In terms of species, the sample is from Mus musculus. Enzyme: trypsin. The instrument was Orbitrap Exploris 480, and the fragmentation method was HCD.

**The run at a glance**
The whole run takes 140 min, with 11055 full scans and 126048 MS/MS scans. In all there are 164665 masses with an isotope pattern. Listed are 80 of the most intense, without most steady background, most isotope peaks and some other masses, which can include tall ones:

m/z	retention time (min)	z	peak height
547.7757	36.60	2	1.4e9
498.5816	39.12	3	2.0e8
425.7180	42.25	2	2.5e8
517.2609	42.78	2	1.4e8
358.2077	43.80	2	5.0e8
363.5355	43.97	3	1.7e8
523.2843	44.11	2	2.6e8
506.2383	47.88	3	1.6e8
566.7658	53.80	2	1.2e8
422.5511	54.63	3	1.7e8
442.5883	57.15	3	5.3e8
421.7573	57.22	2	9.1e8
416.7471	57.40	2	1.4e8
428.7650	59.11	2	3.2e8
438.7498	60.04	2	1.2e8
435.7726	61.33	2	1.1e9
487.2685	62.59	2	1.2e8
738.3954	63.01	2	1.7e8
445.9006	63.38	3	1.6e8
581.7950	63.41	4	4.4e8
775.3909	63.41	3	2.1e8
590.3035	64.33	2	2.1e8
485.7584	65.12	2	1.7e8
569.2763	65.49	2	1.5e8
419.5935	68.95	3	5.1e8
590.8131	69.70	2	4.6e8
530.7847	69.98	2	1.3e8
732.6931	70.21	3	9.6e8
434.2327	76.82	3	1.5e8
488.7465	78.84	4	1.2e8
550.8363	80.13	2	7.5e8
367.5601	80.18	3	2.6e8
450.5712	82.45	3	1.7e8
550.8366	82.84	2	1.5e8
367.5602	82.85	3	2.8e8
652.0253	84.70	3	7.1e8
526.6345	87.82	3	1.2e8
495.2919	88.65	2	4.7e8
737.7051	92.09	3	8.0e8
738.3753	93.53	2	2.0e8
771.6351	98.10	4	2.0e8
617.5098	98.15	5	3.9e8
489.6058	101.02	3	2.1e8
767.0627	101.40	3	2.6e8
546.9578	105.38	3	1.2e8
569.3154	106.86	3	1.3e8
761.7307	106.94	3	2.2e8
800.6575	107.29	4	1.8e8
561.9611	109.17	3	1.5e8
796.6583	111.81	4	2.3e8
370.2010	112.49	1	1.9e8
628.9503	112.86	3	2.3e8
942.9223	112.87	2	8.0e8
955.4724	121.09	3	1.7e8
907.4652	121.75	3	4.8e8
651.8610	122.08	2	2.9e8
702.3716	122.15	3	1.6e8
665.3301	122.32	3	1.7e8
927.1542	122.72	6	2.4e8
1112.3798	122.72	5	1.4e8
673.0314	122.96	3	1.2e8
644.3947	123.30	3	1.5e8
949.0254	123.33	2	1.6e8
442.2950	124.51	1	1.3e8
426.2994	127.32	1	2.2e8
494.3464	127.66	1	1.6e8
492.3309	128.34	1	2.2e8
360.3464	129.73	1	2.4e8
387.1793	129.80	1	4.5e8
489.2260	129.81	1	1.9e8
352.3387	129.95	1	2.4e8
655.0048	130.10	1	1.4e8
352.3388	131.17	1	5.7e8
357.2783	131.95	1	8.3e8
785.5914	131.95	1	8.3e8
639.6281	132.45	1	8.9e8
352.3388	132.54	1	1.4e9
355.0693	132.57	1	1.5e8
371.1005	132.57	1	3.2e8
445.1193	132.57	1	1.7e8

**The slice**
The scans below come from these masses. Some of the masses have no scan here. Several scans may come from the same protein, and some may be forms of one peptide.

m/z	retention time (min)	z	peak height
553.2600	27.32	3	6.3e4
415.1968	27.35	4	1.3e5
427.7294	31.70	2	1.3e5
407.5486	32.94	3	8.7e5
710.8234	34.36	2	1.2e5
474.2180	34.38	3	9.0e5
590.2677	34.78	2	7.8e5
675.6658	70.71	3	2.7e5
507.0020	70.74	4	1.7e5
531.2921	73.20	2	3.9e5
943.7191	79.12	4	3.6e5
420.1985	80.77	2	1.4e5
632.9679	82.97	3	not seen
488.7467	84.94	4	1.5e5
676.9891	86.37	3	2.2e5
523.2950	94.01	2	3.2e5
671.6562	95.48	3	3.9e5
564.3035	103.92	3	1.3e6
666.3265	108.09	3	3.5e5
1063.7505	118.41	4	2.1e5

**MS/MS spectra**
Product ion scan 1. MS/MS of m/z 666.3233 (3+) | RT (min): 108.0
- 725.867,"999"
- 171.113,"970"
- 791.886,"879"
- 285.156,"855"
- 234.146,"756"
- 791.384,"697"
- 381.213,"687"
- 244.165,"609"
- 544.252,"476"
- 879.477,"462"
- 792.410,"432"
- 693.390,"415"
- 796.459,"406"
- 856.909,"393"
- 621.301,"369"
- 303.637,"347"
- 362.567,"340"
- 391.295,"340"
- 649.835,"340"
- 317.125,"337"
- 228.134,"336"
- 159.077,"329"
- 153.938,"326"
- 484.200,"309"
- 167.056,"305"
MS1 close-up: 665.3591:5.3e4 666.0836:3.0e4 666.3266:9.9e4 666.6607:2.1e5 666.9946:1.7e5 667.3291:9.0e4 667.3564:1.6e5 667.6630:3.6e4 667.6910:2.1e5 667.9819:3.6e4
Putative peptide: VANMMAEGGKEWAQIFSK
Est. probability: 90%
From: Phospholipase B-like 1 (Plbd1, Q8VCI0)
Fragment annotation:
- 725.867,"999" [y13++]
- 171.113,"970" [b2]
- 791.886,"879" [y14++ isotope]
- 285.156,"855" [b3]
- 234.146,"756" [y2]
- 791.384,"697" [y14++]
- 381.213,"687" [y3]
- 244.165,"609" [?]
- 544.252,"476" [?]
- 879.477,"462" [y7]
- 792.410,"432" [?]
- 693.390,"415" [y6]
- 796.459,"406" [?]
- 856.909,"393" [y15++]
- 621.301,"369" [?]
- 303.637,"347" [?]
- 362.567,"340" [?]
- 391.295,"340" [?]
- 649.835,"340" [?]
- 317.125,"337" [?]
- 228.134,"336" [?]
- 159.077,"329" [?]
- 153.938,"326" [?]
- 484.200,"309" [?]
- 167.056,"305" [?]

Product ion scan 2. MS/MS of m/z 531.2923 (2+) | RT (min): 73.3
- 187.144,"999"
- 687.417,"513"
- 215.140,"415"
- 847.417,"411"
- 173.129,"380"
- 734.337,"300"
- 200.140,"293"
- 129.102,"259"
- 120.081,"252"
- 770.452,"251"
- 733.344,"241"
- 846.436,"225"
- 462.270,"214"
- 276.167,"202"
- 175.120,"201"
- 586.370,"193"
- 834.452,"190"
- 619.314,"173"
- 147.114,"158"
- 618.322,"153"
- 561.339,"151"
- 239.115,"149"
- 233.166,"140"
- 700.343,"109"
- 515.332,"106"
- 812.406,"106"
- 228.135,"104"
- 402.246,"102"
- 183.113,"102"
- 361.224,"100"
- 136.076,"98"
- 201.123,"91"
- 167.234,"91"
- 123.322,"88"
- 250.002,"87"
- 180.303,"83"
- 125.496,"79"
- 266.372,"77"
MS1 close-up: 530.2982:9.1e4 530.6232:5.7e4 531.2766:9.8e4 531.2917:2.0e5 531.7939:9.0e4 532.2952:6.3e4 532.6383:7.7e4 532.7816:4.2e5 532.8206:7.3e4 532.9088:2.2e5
Putative peptide: NLM[Oxidation]TALNIR
Est. probability: 99%
From: Beta-galactosidase (Glb1, P23780)
Fragment annotation:
- 187.144,"999" [?]
- 687.417,"513" [y6]
- 215.140,"415" [?]
- 847.417,"411" [?]
- 173.129,"380" [?]
- 734.337,"300" [?]
- 200.140,"293" [a2]
- 129.102,"259" [?]
- 120.081,"252" [?]
- 770.452,"251" [y7-CH4SO]
- 733.344,"241" [?]
- 846.436,"225" [?]
- 462.270,"214" [?]
- 276.167,"202" [?]
- 175.120,"201" [y1]
- 586.370,"193" [y5]
- 834.452,"190" [y7]
- 619.314,"173" [?]
- 147.114,"158" [?]
- 618.322,"153" [?]
- 561.339,"151" [?]
- 239.115,"149" [?]
- 233.166,"140" [?]
- 700.343,"109" [?]
- 515.332,"106" [y4]
- 812.406,"106" [?]
- 228.135,"104" [b2]
- 402.246,"102" [y3]
- 183.113,"102" [?]
- 361.224,"100" [?]
- 136.076,"98" [?]
- 201.123,"91" [?]
- 167.234,"91" [?]
- 123.322,"88" [?]
- 250.002,"87" [?]
- 180.303,"83" [?]
- 125.496,"79" [?]
- 266.372,"77" [?]

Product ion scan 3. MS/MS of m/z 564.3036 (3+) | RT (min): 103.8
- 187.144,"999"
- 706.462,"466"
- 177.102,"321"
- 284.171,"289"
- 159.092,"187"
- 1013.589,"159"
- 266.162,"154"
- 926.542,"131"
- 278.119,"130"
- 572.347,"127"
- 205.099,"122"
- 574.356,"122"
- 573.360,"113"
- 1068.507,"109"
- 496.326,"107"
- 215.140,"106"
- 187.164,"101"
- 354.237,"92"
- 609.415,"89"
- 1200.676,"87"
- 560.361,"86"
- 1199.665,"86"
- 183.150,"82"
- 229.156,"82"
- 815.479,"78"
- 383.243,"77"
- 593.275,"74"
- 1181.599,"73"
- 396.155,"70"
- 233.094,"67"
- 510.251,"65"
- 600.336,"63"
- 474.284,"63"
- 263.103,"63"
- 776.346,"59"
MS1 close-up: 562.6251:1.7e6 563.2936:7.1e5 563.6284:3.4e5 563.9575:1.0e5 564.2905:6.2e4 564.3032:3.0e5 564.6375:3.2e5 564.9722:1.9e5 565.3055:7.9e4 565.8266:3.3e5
Putative peptide: TIYNWSGYPLLVHK
Est. probability: 99%
From: Phospholipase B-like 1 (Plbd1, Q8VCI0)
Fragment annotation:
- 187.144,"999" [a2]
- 706.462,"466" [y6]
- 177.102,"321" [?]
- 284.171,"289" [y2]
- 159.092,"187" [imm(W)]
- 1013.589,"159" [y9]
- 266.162,"154" [y2-H2O]
- 926.542,"131" [y8]
- 278.119,"130" [?]
- 572.347,"127" [?]
- 205.099,"122" [?]
- 574.356,"122" [?]
- 573.360,"113" [?]
- 1068.507,"109" [?]
- 496.326,"107" [y4]
- 215.140,"106" [b2]
- 187.164,"101" [?]
- 354.237,"92" [?]
- 609.415,"89" [y5]
- 1200.676,"87" [y10 isotope]
- 560.361,"86" [PLLVH internal]
- 1199.665,"86" [y10]
- 183.150,"82" [?]
- 229.156,"82" [?]
- 815.479,"78" [?]
- 383.243,"77" [y3]
- 593.275,"74" [?]
- 1181.599,"73" [?]
- 396.155,"70" [?]
- 233.094,"67" [?]
- 510.251,"65" [?]
- 600.336,"63" [y10++]
- 474.284,"63" [?]
- 263.103,"63" [?]
- 776.346,"59" [?]

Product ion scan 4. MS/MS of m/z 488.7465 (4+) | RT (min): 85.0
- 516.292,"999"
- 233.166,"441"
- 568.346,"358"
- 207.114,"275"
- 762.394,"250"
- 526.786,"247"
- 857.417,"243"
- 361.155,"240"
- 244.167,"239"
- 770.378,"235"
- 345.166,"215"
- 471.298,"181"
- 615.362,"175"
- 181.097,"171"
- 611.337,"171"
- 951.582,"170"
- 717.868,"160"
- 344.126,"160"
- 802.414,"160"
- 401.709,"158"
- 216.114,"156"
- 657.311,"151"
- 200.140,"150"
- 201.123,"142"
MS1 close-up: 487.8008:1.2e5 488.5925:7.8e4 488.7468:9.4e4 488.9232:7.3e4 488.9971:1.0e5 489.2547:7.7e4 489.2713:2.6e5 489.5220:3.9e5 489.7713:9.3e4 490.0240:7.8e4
Putative peptide: unknown

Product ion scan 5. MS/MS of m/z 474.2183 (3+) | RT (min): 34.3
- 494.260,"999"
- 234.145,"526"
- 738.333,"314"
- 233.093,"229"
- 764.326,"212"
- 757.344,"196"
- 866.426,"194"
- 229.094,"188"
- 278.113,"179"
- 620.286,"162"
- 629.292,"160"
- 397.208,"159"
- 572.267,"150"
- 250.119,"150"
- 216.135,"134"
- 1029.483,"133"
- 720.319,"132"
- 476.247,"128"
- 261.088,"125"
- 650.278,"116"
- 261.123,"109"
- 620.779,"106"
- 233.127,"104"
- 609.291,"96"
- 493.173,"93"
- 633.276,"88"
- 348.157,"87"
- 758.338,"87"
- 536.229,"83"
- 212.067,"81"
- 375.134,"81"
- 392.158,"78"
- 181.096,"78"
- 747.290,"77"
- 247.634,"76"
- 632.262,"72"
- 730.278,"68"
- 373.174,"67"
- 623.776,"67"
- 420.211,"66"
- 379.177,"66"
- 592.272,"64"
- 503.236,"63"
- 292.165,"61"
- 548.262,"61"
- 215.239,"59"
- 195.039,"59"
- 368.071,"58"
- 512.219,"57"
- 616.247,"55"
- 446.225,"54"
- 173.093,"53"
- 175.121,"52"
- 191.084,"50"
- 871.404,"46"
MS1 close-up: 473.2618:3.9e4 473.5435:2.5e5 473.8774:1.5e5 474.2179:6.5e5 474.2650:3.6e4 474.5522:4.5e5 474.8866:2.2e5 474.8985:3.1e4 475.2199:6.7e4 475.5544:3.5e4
Putative peptide: YNNYKEDPYSK
Est. probability: 99%
From: Phospholipase B-like 1 (Plbd1, Q8VCI0)
Fragment annotation:
- 494.260,"999" [y4]
- 234.145,"526" [y2]
- 738.333,"314" [y6]
- 233.093,"229" [?]
- 764.326,"212" [?]
- 757.344,"196" [?]
- 866.426,"194" [y7]
- 229.094,"188" [NN internal]
- 278.113,"179" [b2]
- 620.286,"162" [y10-H2O++]
- 629.292,"160" [y10++]
- 397.208,"159" [y3]
- 572.267,"150" [y9++]
- 250.119,"150" [a2]
- 216.135,"134" [y2-H2O]
- 1029.483,"133" [y8]
- 720.319,"132" [y6-H2O]
- 476.247,"128" [y4-H2O]
- 261.088,"125" [b2-NH3]
- 650.278,"116" [?]
- 261.123,"109" [PY internal]
- 620.779,"106" [y10-NH3++]
- 233.127,"104" [PY-CO internal]
- 609.291,"96" [y5]
- 493.173,"93" [?]
- 633.276,"88" [?]
- 348.157,"87" [PYS internal]
- 758.338,"87" [?]
- 536.229,"83" [?]
- 212.067,"81" [?]
- 375.134,"81" [b3-NH3]
- 392.158,"78" [b3]
- 181.096,"78" [?]
- 747.290,"77" [?]
- 247.634,"76" [y4++]
- 632.262,"72" [?]
- 730.278,"68" [?]
- 373.174,"67" [KED internal]
- 623.776,"67" [?]
- 420.211,"66" [?]
- 379.177,"66" [?]
- 592.272,"64" [?]
- 503.236,"63" [?]
- 292.165,"61" [YK internal]
- 548.262,"61" [?]
- 215.239,"59" [?]
- 195.039,"59" [?]
- 368.071,"58" [?]
- 512.219,"57" [?]
- 616.247,"55" [?]
- 446.225,"54" [?]
- 173.093,"53" [?]
- 175.121,"52" [?]
- 191.084,"50" [?]
- 871.404,"46" [?]

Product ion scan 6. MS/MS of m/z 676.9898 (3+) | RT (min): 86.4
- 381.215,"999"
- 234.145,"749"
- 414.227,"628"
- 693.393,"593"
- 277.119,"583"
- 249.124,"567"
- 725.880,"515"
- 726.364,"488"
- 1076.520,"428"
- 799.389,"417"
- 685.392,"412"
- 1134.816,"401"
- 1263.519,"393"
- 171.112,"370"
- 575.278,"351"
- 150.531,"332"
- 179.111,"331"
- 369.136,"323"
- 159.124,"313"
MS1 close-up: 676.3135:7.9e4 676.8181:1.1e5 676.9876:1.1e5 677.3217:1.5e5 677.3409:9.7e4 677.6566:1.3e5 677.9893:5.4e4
Against scan 1, the neutral mass is about 32.00 Da heavier. Recurring here: that scan's b2, y2, y3, y6 and y13++.
Putative peptide: VANM[Oxidation]M[Oxidation]AEGGKEWAQIFSK
Est. probability: 90%
From: Phospholipase B-like 1 (Plbd1, Q8VCI0)
Fragment annotation:
- 381.215,"999" [y3]
- 234.145,"749" [y2]
- 414.227,"628" [?]
- 693.393,"593" [y6]
- 277.119,"583" [?]
- 249.124,"567" [?]
- 725.880,"515" [y13++]
- 726.364,"488" [?]
- 1076.520,"428" [?]
- 799.389,"417" [y14++]
- 685.392,"412" [?]
- 1134.816,"401" [?]
- 1263.519,"393" [?]
- 171.112,"370" [b2]
- 575.278,"351" [?]
- 150.531,"332" [?]
- 179.111,"331" [?]
- 369.136,"323" [?]
- 159.124,"313" [?]

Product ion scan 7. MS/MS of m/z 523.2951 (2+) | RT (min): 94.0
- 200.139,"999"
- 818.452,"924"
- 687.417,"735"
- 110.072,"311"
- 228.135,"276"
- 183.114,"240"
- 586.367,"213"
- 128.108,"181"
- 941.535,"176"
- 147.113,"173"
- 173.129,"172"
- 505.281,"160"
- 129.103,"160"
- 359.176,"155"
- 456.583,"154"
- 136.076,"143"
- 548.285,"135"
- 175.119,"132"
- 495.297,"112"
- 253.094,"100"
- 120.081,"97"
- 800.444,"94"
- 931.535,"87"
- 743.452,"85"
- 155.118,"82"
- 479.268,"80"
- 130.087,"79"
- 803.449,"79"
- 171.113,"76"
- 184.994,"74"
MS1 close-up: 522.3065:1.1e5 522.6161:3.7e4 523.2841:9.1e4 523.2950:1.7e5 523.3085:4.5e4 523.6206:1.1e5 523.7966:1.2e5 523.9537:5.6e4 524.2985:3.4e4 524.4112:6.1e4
Relative to scan 2, this peptide measures about 15.99 Da lighter. Recurring here: scan 2's b2, y1, y5 and y6. Shifted by that mass: scan 2's y7 to 818.452.
Putative peptide: NLMTALNIR
Est. probability: 99%
From: Beta-galactosidase (Glb1, P23780)
Fragment annotation:
- 200.139,"999" [a2]
- 818.452,"924" [y7]
- 687.417,"735" [y6]
- 110.072,"311" [?]
- 228.135,"276" [b2]
- 183.114,"240" [?]
- 586.367,"213" [y5]
- 128.108,"181" [?]
- 941.535,"176" [?]
- 147.113,"173" [?]
- 173.129,"172" [?]
- 505.281,"160" [?]
- 129.103,"160" [?]
- 359.176,"155" [b3]
- 456.583,"154" [?]
- 136.076,"143" [?]
- 548.285,"135" [?]
- 175.119,"132" [y1]
- 495.297,"112" [?]
- 253.094,"100" [?]
- 120.081,"97" [?]
- 800.444,"94" [y7-H2O]
- 931.535,"87" [y8]
- 743.452,"85" [?]
- 155.118,"82" [?]
- 479.268,"80" [?]
- 130.087,"79" [?]
- 803.449,"79" [?]
- 171.113,"76" [?]
- 184.994,"74" [?]

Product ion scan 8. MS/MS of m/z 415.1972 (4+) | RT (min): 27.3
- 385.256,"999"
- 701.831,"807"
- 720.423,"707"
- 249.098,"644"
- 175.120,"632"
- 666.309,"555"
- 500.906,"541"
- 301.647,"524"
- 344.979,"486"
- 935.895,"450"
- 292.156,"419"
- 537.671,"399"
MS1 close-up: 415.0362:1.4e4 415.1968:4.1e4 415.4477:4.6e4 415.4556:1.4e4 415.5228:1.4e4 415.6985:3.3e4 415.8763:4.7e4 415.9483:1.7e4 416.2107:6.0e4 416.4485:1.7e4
Putative peptide: TGPAGSEYRHPGASDR
Est. probability: 85%
From: Pleiotropic regulator 1 (Plrg1, Q922V4)
Fragment annotation:
- 385.256,"999" [?]
- 701.831,"807" [y13++]
- 720.423,"707" [?]
- 249.098,"644" [?]
- 175.120,"632" [y1]
- 666.309,"555" [y12++]
- 500.906,"541" [?]
- 301.647,"524" [y6++]
- 344.979,"486" [?]
- 935.895,"450" [?]
- 292.156,"419" [?]
- 537.671,"399" [?]

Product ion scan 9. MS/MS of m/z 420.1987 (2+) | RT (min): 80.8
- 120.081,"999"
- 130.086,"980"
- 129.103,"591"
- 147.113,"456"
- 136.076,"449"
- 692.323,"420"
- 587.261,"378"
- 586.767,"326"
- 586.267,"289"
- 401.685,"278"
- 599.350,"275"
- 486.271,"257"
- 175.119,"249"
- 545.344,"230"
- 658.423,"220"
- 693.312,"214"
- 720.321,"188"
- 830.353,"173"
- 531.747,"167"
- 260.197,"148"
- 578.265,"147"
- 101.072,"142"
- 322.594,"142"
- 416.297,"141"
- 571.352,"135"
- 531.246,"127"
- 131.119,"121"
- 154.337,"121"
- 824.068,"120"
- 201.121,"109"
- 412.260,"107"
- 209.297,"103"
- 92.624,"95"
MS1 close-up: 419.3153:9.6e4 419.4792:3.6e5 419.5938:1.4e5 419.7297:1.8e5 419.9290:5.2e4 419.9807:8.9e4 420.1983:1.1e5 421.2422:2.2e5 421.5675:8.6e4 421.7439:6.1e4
Putative peptide: none found

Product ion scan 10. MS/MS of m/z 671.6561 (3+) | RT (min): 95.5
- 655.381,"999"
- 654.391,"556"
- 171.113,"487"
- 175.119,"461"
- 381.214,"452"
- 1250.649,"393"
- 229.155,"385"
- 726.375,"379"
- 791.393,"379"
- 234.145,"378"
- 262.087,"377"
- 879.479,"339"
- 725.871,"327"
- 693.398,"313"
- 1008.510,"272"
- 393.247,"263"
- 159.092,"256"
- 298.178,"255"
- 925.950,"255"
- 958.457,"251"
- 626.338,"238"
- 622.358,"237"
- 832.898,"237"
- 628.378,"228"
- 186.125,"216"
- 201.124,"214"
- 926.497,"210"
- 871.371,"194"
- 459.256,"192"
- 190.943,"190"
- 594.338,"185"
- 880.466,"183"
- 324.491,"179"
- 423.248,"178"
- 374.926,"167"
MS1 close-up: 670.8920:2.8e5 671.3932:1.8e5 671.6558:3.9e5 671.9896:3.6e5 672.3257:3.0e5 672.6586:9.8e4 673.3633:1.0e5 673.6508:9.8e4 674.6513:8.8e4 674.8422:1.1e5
Compared with scan 6, this peptide measures about 16.00 Da lighter. The peaks in common include scan 6's b2, y2, y3, y6 and y13++. Shifted by that mass, divided by the ion's charge: that scan's y14++ to 791.393.
Putative peptide: VANM[Oxidation]MAEGGKEWAQIFSK
Est. probability: 95%
From: Phospholipase B-like 1 (Plbd1, Q8VCI0)
Fragment annotation:
- 655.381,"999" [?]
- 654.391,"556" [?]
- 171.113,"487" [b2]
- 175.119,"461" [?]
- 381.214,"452" [y3]
- 1250.649,"393" [y11]
- 229.155,"385" [?]
- 726.375,"379" [y13++ isotope]
- 791.393,"379" [y14++]
- 234.145,"378" [y2]
- 262.087,"377" [?]
- 879.479,"339" [y7]
- 725.871,"327" [y13++]
- 693.398,"313" [y6]
- 1008.510,"272" [y8]
- 393.247,"263" [?]
- 159.092,"256" [imm(W)]
- 298.178,"255" [?]
- 925.950,"255" [?]
- 958.457,"251" [?]
- 626.338,"238" [?]
- 622.358,"237" [y5]
- 832.898,"237" [?]
- 628.378,"228" [?]
- 186.125,"216" [?]
- 201.124,"214" [?]
- 926.497,"210" [?]
- 871.371,"194" [?]
- 459.256,"192" [?]
- 190.943,"190" [?]
- 594.338,"185" [?]
- 880.466,"183" [?]
- 324.491,"179" [?]
- 423.248,"178" [?]
- 374.926,"167" [?]

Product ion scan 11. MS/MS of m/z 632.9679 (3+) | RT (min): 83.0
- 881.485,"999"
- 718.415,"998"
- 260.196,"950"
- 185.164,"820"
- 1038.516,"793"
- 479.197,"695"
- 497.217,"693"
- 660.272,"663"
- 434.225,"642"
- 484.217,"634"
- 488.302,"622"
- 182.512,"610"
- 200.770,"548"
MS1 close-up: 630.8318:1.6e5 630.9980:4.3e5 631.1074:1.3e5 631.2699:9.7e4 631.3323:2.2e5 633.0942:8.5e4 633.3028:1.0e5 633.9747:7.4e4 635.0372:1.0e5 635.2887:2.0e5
Putative peptide: HNSGTYNNQYMVLDLK
Est. probability: 90%
From: Phospholipase B-like 1 (Plbd1, Q8VCI0)
Fragment annotation:
- 881.485,"999" [y7]
- 718.415,"998" [y6]
- 260.196,"950" [y2]
- 185.164,"820" [?]
- 1038.516,"793" [?]
- 479.197,"695" [b5-H2O]
- 497.217,"693" [b5]
- 660.272,"663" [b6]
- 434.225,"642" [?]
- 484.217,"634" [?]
- 488.302,"622" [y4]
- 182.512,"610" [?]
- 200.770,"548" [?]

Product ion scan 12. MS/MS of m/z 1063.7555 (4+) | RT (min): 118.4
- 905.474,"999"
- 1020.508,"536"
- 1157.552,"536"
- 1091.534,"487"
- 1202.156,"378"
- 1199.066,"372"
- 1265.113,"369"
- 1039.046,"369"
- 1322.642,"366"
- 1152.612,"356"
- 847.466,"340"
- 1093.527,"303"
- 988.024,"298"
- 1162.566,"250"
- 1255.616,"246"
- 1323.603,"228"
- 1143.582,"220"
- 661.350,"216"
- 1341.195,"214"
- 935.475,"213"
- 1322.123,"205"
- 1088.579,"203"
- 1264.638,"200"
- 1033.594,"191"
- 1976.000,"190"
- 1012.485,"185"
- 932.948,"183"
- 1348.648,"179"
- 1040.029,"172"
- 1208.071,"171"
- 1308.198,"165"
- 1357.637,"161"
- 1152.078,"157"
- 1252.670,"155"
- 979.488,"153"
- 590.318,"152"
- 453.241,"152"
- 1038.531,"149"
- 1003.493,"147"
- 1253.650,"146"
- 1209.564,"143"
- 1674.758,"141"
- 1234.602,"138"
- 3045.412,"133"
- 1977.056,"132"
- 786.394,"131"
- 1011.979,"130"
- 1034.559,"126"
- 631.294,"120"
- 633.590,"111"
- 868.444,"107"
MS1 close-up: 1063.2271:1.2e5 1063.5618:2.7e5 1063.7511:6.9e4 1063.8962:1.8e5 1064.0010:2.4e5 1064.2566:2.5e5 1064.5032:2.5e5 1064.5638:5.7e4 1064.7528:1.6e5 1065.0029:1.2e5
Putative peptide: GGELPLRPDFFGPSQEHSAYQTIDSSSDAAADPFASLENK
Est. probability: 90%
From: Type-1 angiotensin II receptor-associated protein (Agtrap, Q9WVK0)
Fragment annotation:
- 905.474,"999" [y8]
- 1020.508,"536" [y9]
- 1157.552,"536" [b21++]
- 1091.534,"487" [y10]
- 1202.156,"378" [?]
- 1199.066,"372" [b22-H2O++]
- 1265.113,"369" [?]
- 1039.046,"369" [?]
- 1322.642,"366" [?]
- 1152.612,"356" [?]
- 847.466,"340" [?]
- 1093.527,"303" [b20++]
- 988.024,"298" [?]
- 1162.566,"250" [y11]
- 1255.616,"246" [b23-H2O++]
- 1323.603,"228" [?]
- 1143.582,"220" [?]
- 661.350,"216" [y6]
- 1341.195,"214" [?]
- 935.475,"213" [?]
- 1322.123,"205" [b24++]
- 1088.579,"203" [?]
- 1264.638,"200" [b23++]
- 1033.594,"191" [?]
- 1976.000,"190" [?]
- 1012.485,"185" [b19++ isotope]
- 932.948,"183" [b17++]
- 1348.648,"179" [y13]
- 1040.029,"172" [?]
- 1208.071,"171" [b22++]
- 1308.198,"165" [?]
- 1357.637,"161" [?]
- 1152.078,"157" [?]
- 1252.670,"155" [?]
- 979.488,"153" [?]
- 590.318,"152" [y5]
- 453.241,"152" [y8++]
- 1038.531,"149" [?]
- 1003.493,"147" [b19-NH3++]
- 1253.650,"146" [?]
- 1209.564,"143" [?]
- 1674.758,"141" [?]
- 1234.602,"138" [?]
- 3045.412,"133" [?]
- 1977.056,"132" [?]
- 786.394,"131" [?]
- 1011.979,"130" [b19++]
- 1034.559,"126" [?]
- 631.294,"120" [?]
- 633.590,"111" [?]
- 868.444,"107" [?]

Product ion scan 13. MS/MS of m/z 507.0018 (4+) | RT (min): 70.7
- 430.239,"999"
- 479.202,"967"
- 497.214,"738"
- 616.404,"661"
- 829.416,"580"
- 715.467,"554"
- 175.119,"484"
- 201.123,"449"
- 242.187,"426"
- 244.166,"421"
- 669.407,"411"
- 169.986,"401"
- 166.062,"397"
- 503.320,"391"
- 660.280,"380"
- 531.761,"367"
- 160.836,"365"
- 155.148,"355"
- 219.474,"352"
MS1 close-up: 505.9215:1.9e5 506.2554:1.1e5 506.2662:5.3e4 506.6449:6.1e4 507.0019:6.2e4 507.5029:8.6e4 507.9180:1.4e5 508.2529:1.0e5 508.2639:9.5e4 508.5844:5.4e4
Relative to scan 11, this peptide measures about 128.10 Da heavier. Shared peaks include that scan's b5 and b6. Shifted by that mass: scan 11's y4 to 616.404 (y5 here).
Putative peptide: HNSGTYNNQYMVLDLKK
Est. probability: 90%
From: Phospholipase B-like 1 (Plbd1, Q8VCI0)
Fragment annotation:
- 430.239,"999" [?]
- 479.202,"967" [b5-H2O]
- 497.214,"738" [b5]
- 616.404,"661" [y5]
- 829.416,"580" [?]
- 715.467,"554" [y6]
- 175.119,"484" [?]
- 201.123,"449" [?]
- 242.187,"426" [?]
- 244.166,"421" [?]
- 669.407,"411" [?]
- 169.986,"401" [?]
- 166.062,"397" [?]
- 503.320,"391" [y4]
- 660.280,"380" [b6]
- 531.761,"367" [?]
- 160.836,"365" [?]
- 155.148,"355" [?]
- 219.474,"352" [?]

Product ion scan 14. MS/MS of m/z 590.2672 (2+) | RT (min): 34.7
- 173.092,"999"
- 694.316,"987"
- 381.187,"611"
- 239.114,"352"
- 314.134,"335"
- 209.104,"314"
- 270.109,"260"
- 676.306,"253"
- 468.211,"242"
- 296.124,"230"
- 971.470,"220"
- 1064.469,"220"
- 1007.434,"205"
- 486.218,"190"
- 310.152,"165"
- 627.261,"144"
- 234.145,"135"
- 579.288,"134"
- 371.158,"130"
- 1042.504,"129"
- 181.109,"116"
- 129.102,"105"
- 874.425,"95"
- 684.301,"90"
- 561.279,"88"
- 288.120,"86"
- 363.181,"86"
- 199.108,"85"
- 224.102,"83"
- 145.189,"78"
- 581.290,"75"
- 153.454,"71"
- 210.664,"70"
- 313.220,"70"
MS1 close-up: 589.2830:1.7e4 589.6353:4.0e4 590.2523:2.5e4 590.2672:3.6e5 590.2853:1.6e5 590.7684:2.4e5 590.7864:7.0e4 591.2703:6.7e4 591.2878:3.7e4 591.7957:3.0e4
Putative peptide: HTAAPTDPTDGP
Est. probability: 99%
From: Proteolipid protein 2 (Plp2, Q9R1Q7)
Fragment annotation:
- 173.092,"999" [y2]
- 694.316,"987" [b7]
- 381.187,"611" [b4]
- 239.114,"352" [b2]
- 314.134,"335" [PTD internal]
- 209.104,"314" [?]
- 270.109,"260" [y3-H2O]
- 676.306,"253" [b7-H2O]
- 468.211,"242" [y5-H2O]
- 296.124,"230" [PTD-H2O internal]
- 971.470,"220" [?]
- 1064.469,"220" [b11]
- 1007.434,"205" [b10]
- 486.218,"190" [y5]
- 310.152,"165" [b3]
- 627.261,"144" [PTDPTD internal]
- 234.145,"135" [?]
- 579.288,"134" [b6]
- 371.158,"130" [y4-H2O]
- 1042.504,"129" [?]
- 181.109,"116" [?]
- 129.102,"105" [?]
- 874.425,"95" [?]
- 684.301,"90" [?]
- 561.279,"88" [b6-H2O]
- 288.120,"86" [y3]
- 363.181,"86" [b4-H2O]
- 199.108,"85" [PT internal]
- 224.102,"83" [?]
- 145.189,"78" [?]
- 581.290,"75" [?]
- 153.454,"71" [?]
- 210.664,"70" [?]
- 313.220,"70" [?]

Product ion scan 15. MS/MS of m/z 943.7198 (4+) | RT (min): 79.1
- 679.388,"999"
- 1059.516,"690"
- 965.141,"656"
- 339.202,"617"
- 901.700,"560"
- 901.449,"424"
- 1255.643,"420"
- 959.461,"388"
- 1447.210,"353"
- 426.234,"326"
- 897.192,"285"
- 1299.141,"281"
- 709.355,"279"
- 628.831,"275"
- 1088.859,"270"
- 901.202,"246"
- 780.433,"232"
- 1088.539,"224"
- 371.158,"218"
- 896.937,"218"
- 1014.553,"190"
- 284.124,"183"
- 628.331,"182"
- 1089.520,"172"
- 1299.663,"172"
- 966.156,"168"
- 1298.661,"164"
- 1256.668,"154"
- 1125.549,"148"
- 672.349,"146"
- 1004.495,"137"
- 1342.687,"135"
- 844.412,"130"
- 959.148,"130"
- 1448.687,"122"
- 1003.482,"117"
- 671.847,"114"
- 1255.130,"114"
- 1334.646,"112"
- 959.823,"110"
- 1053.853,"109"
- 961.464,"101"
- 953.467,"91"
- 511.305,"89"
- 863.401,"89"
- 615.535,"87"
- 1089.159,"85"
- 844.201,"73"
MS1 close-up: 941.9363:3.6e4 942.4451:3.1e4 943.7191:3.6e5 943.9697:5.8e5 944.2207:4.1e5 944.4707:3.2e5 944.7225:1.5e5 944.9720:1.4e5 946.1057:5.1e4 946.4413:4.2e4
Putative peptide: AVPIQSPADPEASGTTELSHEQALSPGSPHTPAPPAAR
Est. probability: 90%
From: Serine beta-lactamase-like protein LACTB, mitochondrial (Lactb, Q9EP89)
Fragment annotation:
- 679.388,"999" [y7]
- 1059.516,"690" [b21++]
- 965.141,"656" [y29+++]
- 339.202,"617" [PIQ internal]
- 901.700,"560" [?]
- 901.449,"424" [?]
- 1255.643,"420" [y13]
- 959.461,"388" [?]
- 1447.210,"353" [y29++]
- 426.234,"326" [PIQS internal]
- 897.192,"285" [?]
- 1299.141,"281" [b26-NH3++]
- 709.355,"279" [?]
- 628.831,"275" [y13++ isotope]
- 1088.859,"270" [?]
- 901.202,"246" [?]
- 780.433,"232" [y8]
- 1088.539,"224" [y33+++]
- 371.158,"218" [SPAD internal]
- 896.937,"218" [?]
- 1014.553,"190" [y10]
- 284.124,"183" [PAD internal]
- 628.331,"182" [y13++]
- 1089.520,"172" [?]
- 1299.663,"172" [?]
- 966.156,"168" [?]
- 1298.661,"164" [y26++]
- 1256.668,"154" [?]
- 1125.549,"148" [y22++]
- 672.349,"146" [y14++ isotope]
- 1004.495,"137" [y20++]
- 1342.687,"135" [y14]
- 844.412,"130" [?]
- 959.148,"130" [?]
- 1448.687,"122" [?]
- 1003.482,"117" [y30+++]
- 671.847,"114" [y14++]
- 1255.130,"114" [y25++]
- 1334.646,"112" [?]
- 959.823,"110" [?]
- 1053.853,"109" [?]
- 961.464,"101" [?]
- 953.467,"91" [?]
- 511.305,"89" [y5]
- 863.401,"89" [?]
- 615.535,"87" [?]
- 1089.159,"85" [?]
- 844.201,"73" [?]

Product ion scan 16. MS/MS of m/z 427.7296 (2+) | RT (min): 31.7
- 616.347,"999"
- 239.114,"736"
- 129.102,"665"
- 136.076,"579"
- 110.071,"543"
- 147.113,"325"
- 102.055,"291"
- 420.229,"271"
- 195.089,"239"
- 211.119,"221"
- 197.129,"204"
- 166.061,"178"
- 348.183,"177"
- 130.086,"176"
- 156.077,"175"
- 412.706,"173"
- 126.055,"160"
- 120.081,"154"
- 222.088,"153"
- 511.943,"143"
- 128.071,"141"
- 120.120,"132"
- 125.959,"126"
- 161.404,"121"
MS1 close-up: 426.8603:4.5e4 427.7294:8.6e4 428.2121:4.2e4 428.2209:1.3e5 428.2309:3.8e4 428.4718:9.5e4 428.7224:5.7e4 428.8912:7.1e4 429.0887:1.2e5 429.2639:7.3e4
Putative peptide: THPVSWK
Est. probability: 75%
From: Pleiotropic regulator 1 (Plrg1, Q922V4) (or a close relative), if the peptide is right
Fragment annotation:
- 616.347,"999" [y5]
- 239.114,"736" [b2]
- 129.102,"665" [y1-H2O]
- 136.076,"579" [?]
- 110.071,"543" [imm(H)]
- 147.113,"325" [y1]
- 102.055,"291" [?]
- 420.229,"271" [y3]
- 195.089,"239" [?]
- 211.119,"221" [a2]
- 197.129,"204" [PV internal]
- 166.061,"178" [?]
- 348.183,"177" [?]
- 130.086,"176" [y1-NH3]
- 156.077,"175" [?]
- 412.706,"173" [?]
- 126.055,"160" [?]
- 120.081,"154" [?]
- 222.088,"153" [?]
- 511.943,"143" [?]
- 128.071,"141" [?]
- 120.120,"132" [?]
- 125.959,"126" [?]
- 161.404,"121" [?]

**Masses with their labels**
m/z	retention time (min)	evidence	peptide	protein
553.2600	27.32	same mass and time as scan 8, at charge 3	TGPAGSEYRHPGASDR	Plrg1
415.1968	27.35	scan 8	TGPAGSEYRHPGASDR	Plrg1
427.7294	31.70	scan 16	THPVSWK (uncertain)	Plrg1 (or a close relative), if the peptide is right
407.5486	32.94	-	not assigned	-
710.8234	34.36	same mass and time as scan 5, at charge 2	YNNYKEDPYSK	Plbd1
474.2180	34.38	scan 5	YNNYKEDPYSK	Plbd1
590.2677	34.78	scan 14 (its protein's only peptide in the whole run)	HTAAPTDPTDGP	Plp2 (rests on one peptide)
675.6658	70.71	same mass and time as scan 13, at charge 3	HNSGTYNNQYMVLDLKK	Plbd1
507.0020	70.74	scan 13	HNSGTYNNQYMVLDLKK	Plbd1
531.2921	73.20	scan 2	NLM[Oxidation]TALNIR	Glb1
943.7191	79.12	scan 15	AVPIQSPADPEASGTTELSHEQALSPGSPHTPAPPAAR	Lactb
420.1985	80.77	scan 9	not assigned	-
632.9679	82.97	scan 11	HNSGTYNNQYMVLDLK	Plbd1
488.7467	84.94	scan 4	not assigned	-
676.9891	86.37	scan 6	VANM[Oxidation]M[Oxidation]AEGGKEWAQIFSK	Plbd1
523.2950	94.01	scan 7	NLMTALNIR	Glb1
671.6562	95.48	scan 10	VANM[Oxidation]MAEGGKEWAQIFSK	Plbd1
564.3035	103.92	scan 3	TIYNWSGYPLLVHK	Plbd1
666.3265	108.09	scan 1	VANMMAEGGKEWAQIFSK	Plbd1
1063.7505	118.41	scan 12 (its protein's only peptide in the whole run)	GGELPLRPDFFGPSQEHSAYQTIDSSSDAAADPFASLENK	Agtrap (rests on one peptide)

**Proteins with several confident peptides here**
- Scans 1, 3, 5, 6, 10, 11 and 13: 5 peptides of Phospholipase B-like 1 (Plbd1, Q8VCI0). These scans cover residues 329-363, 409-422 and 457-467 of its 550 residues.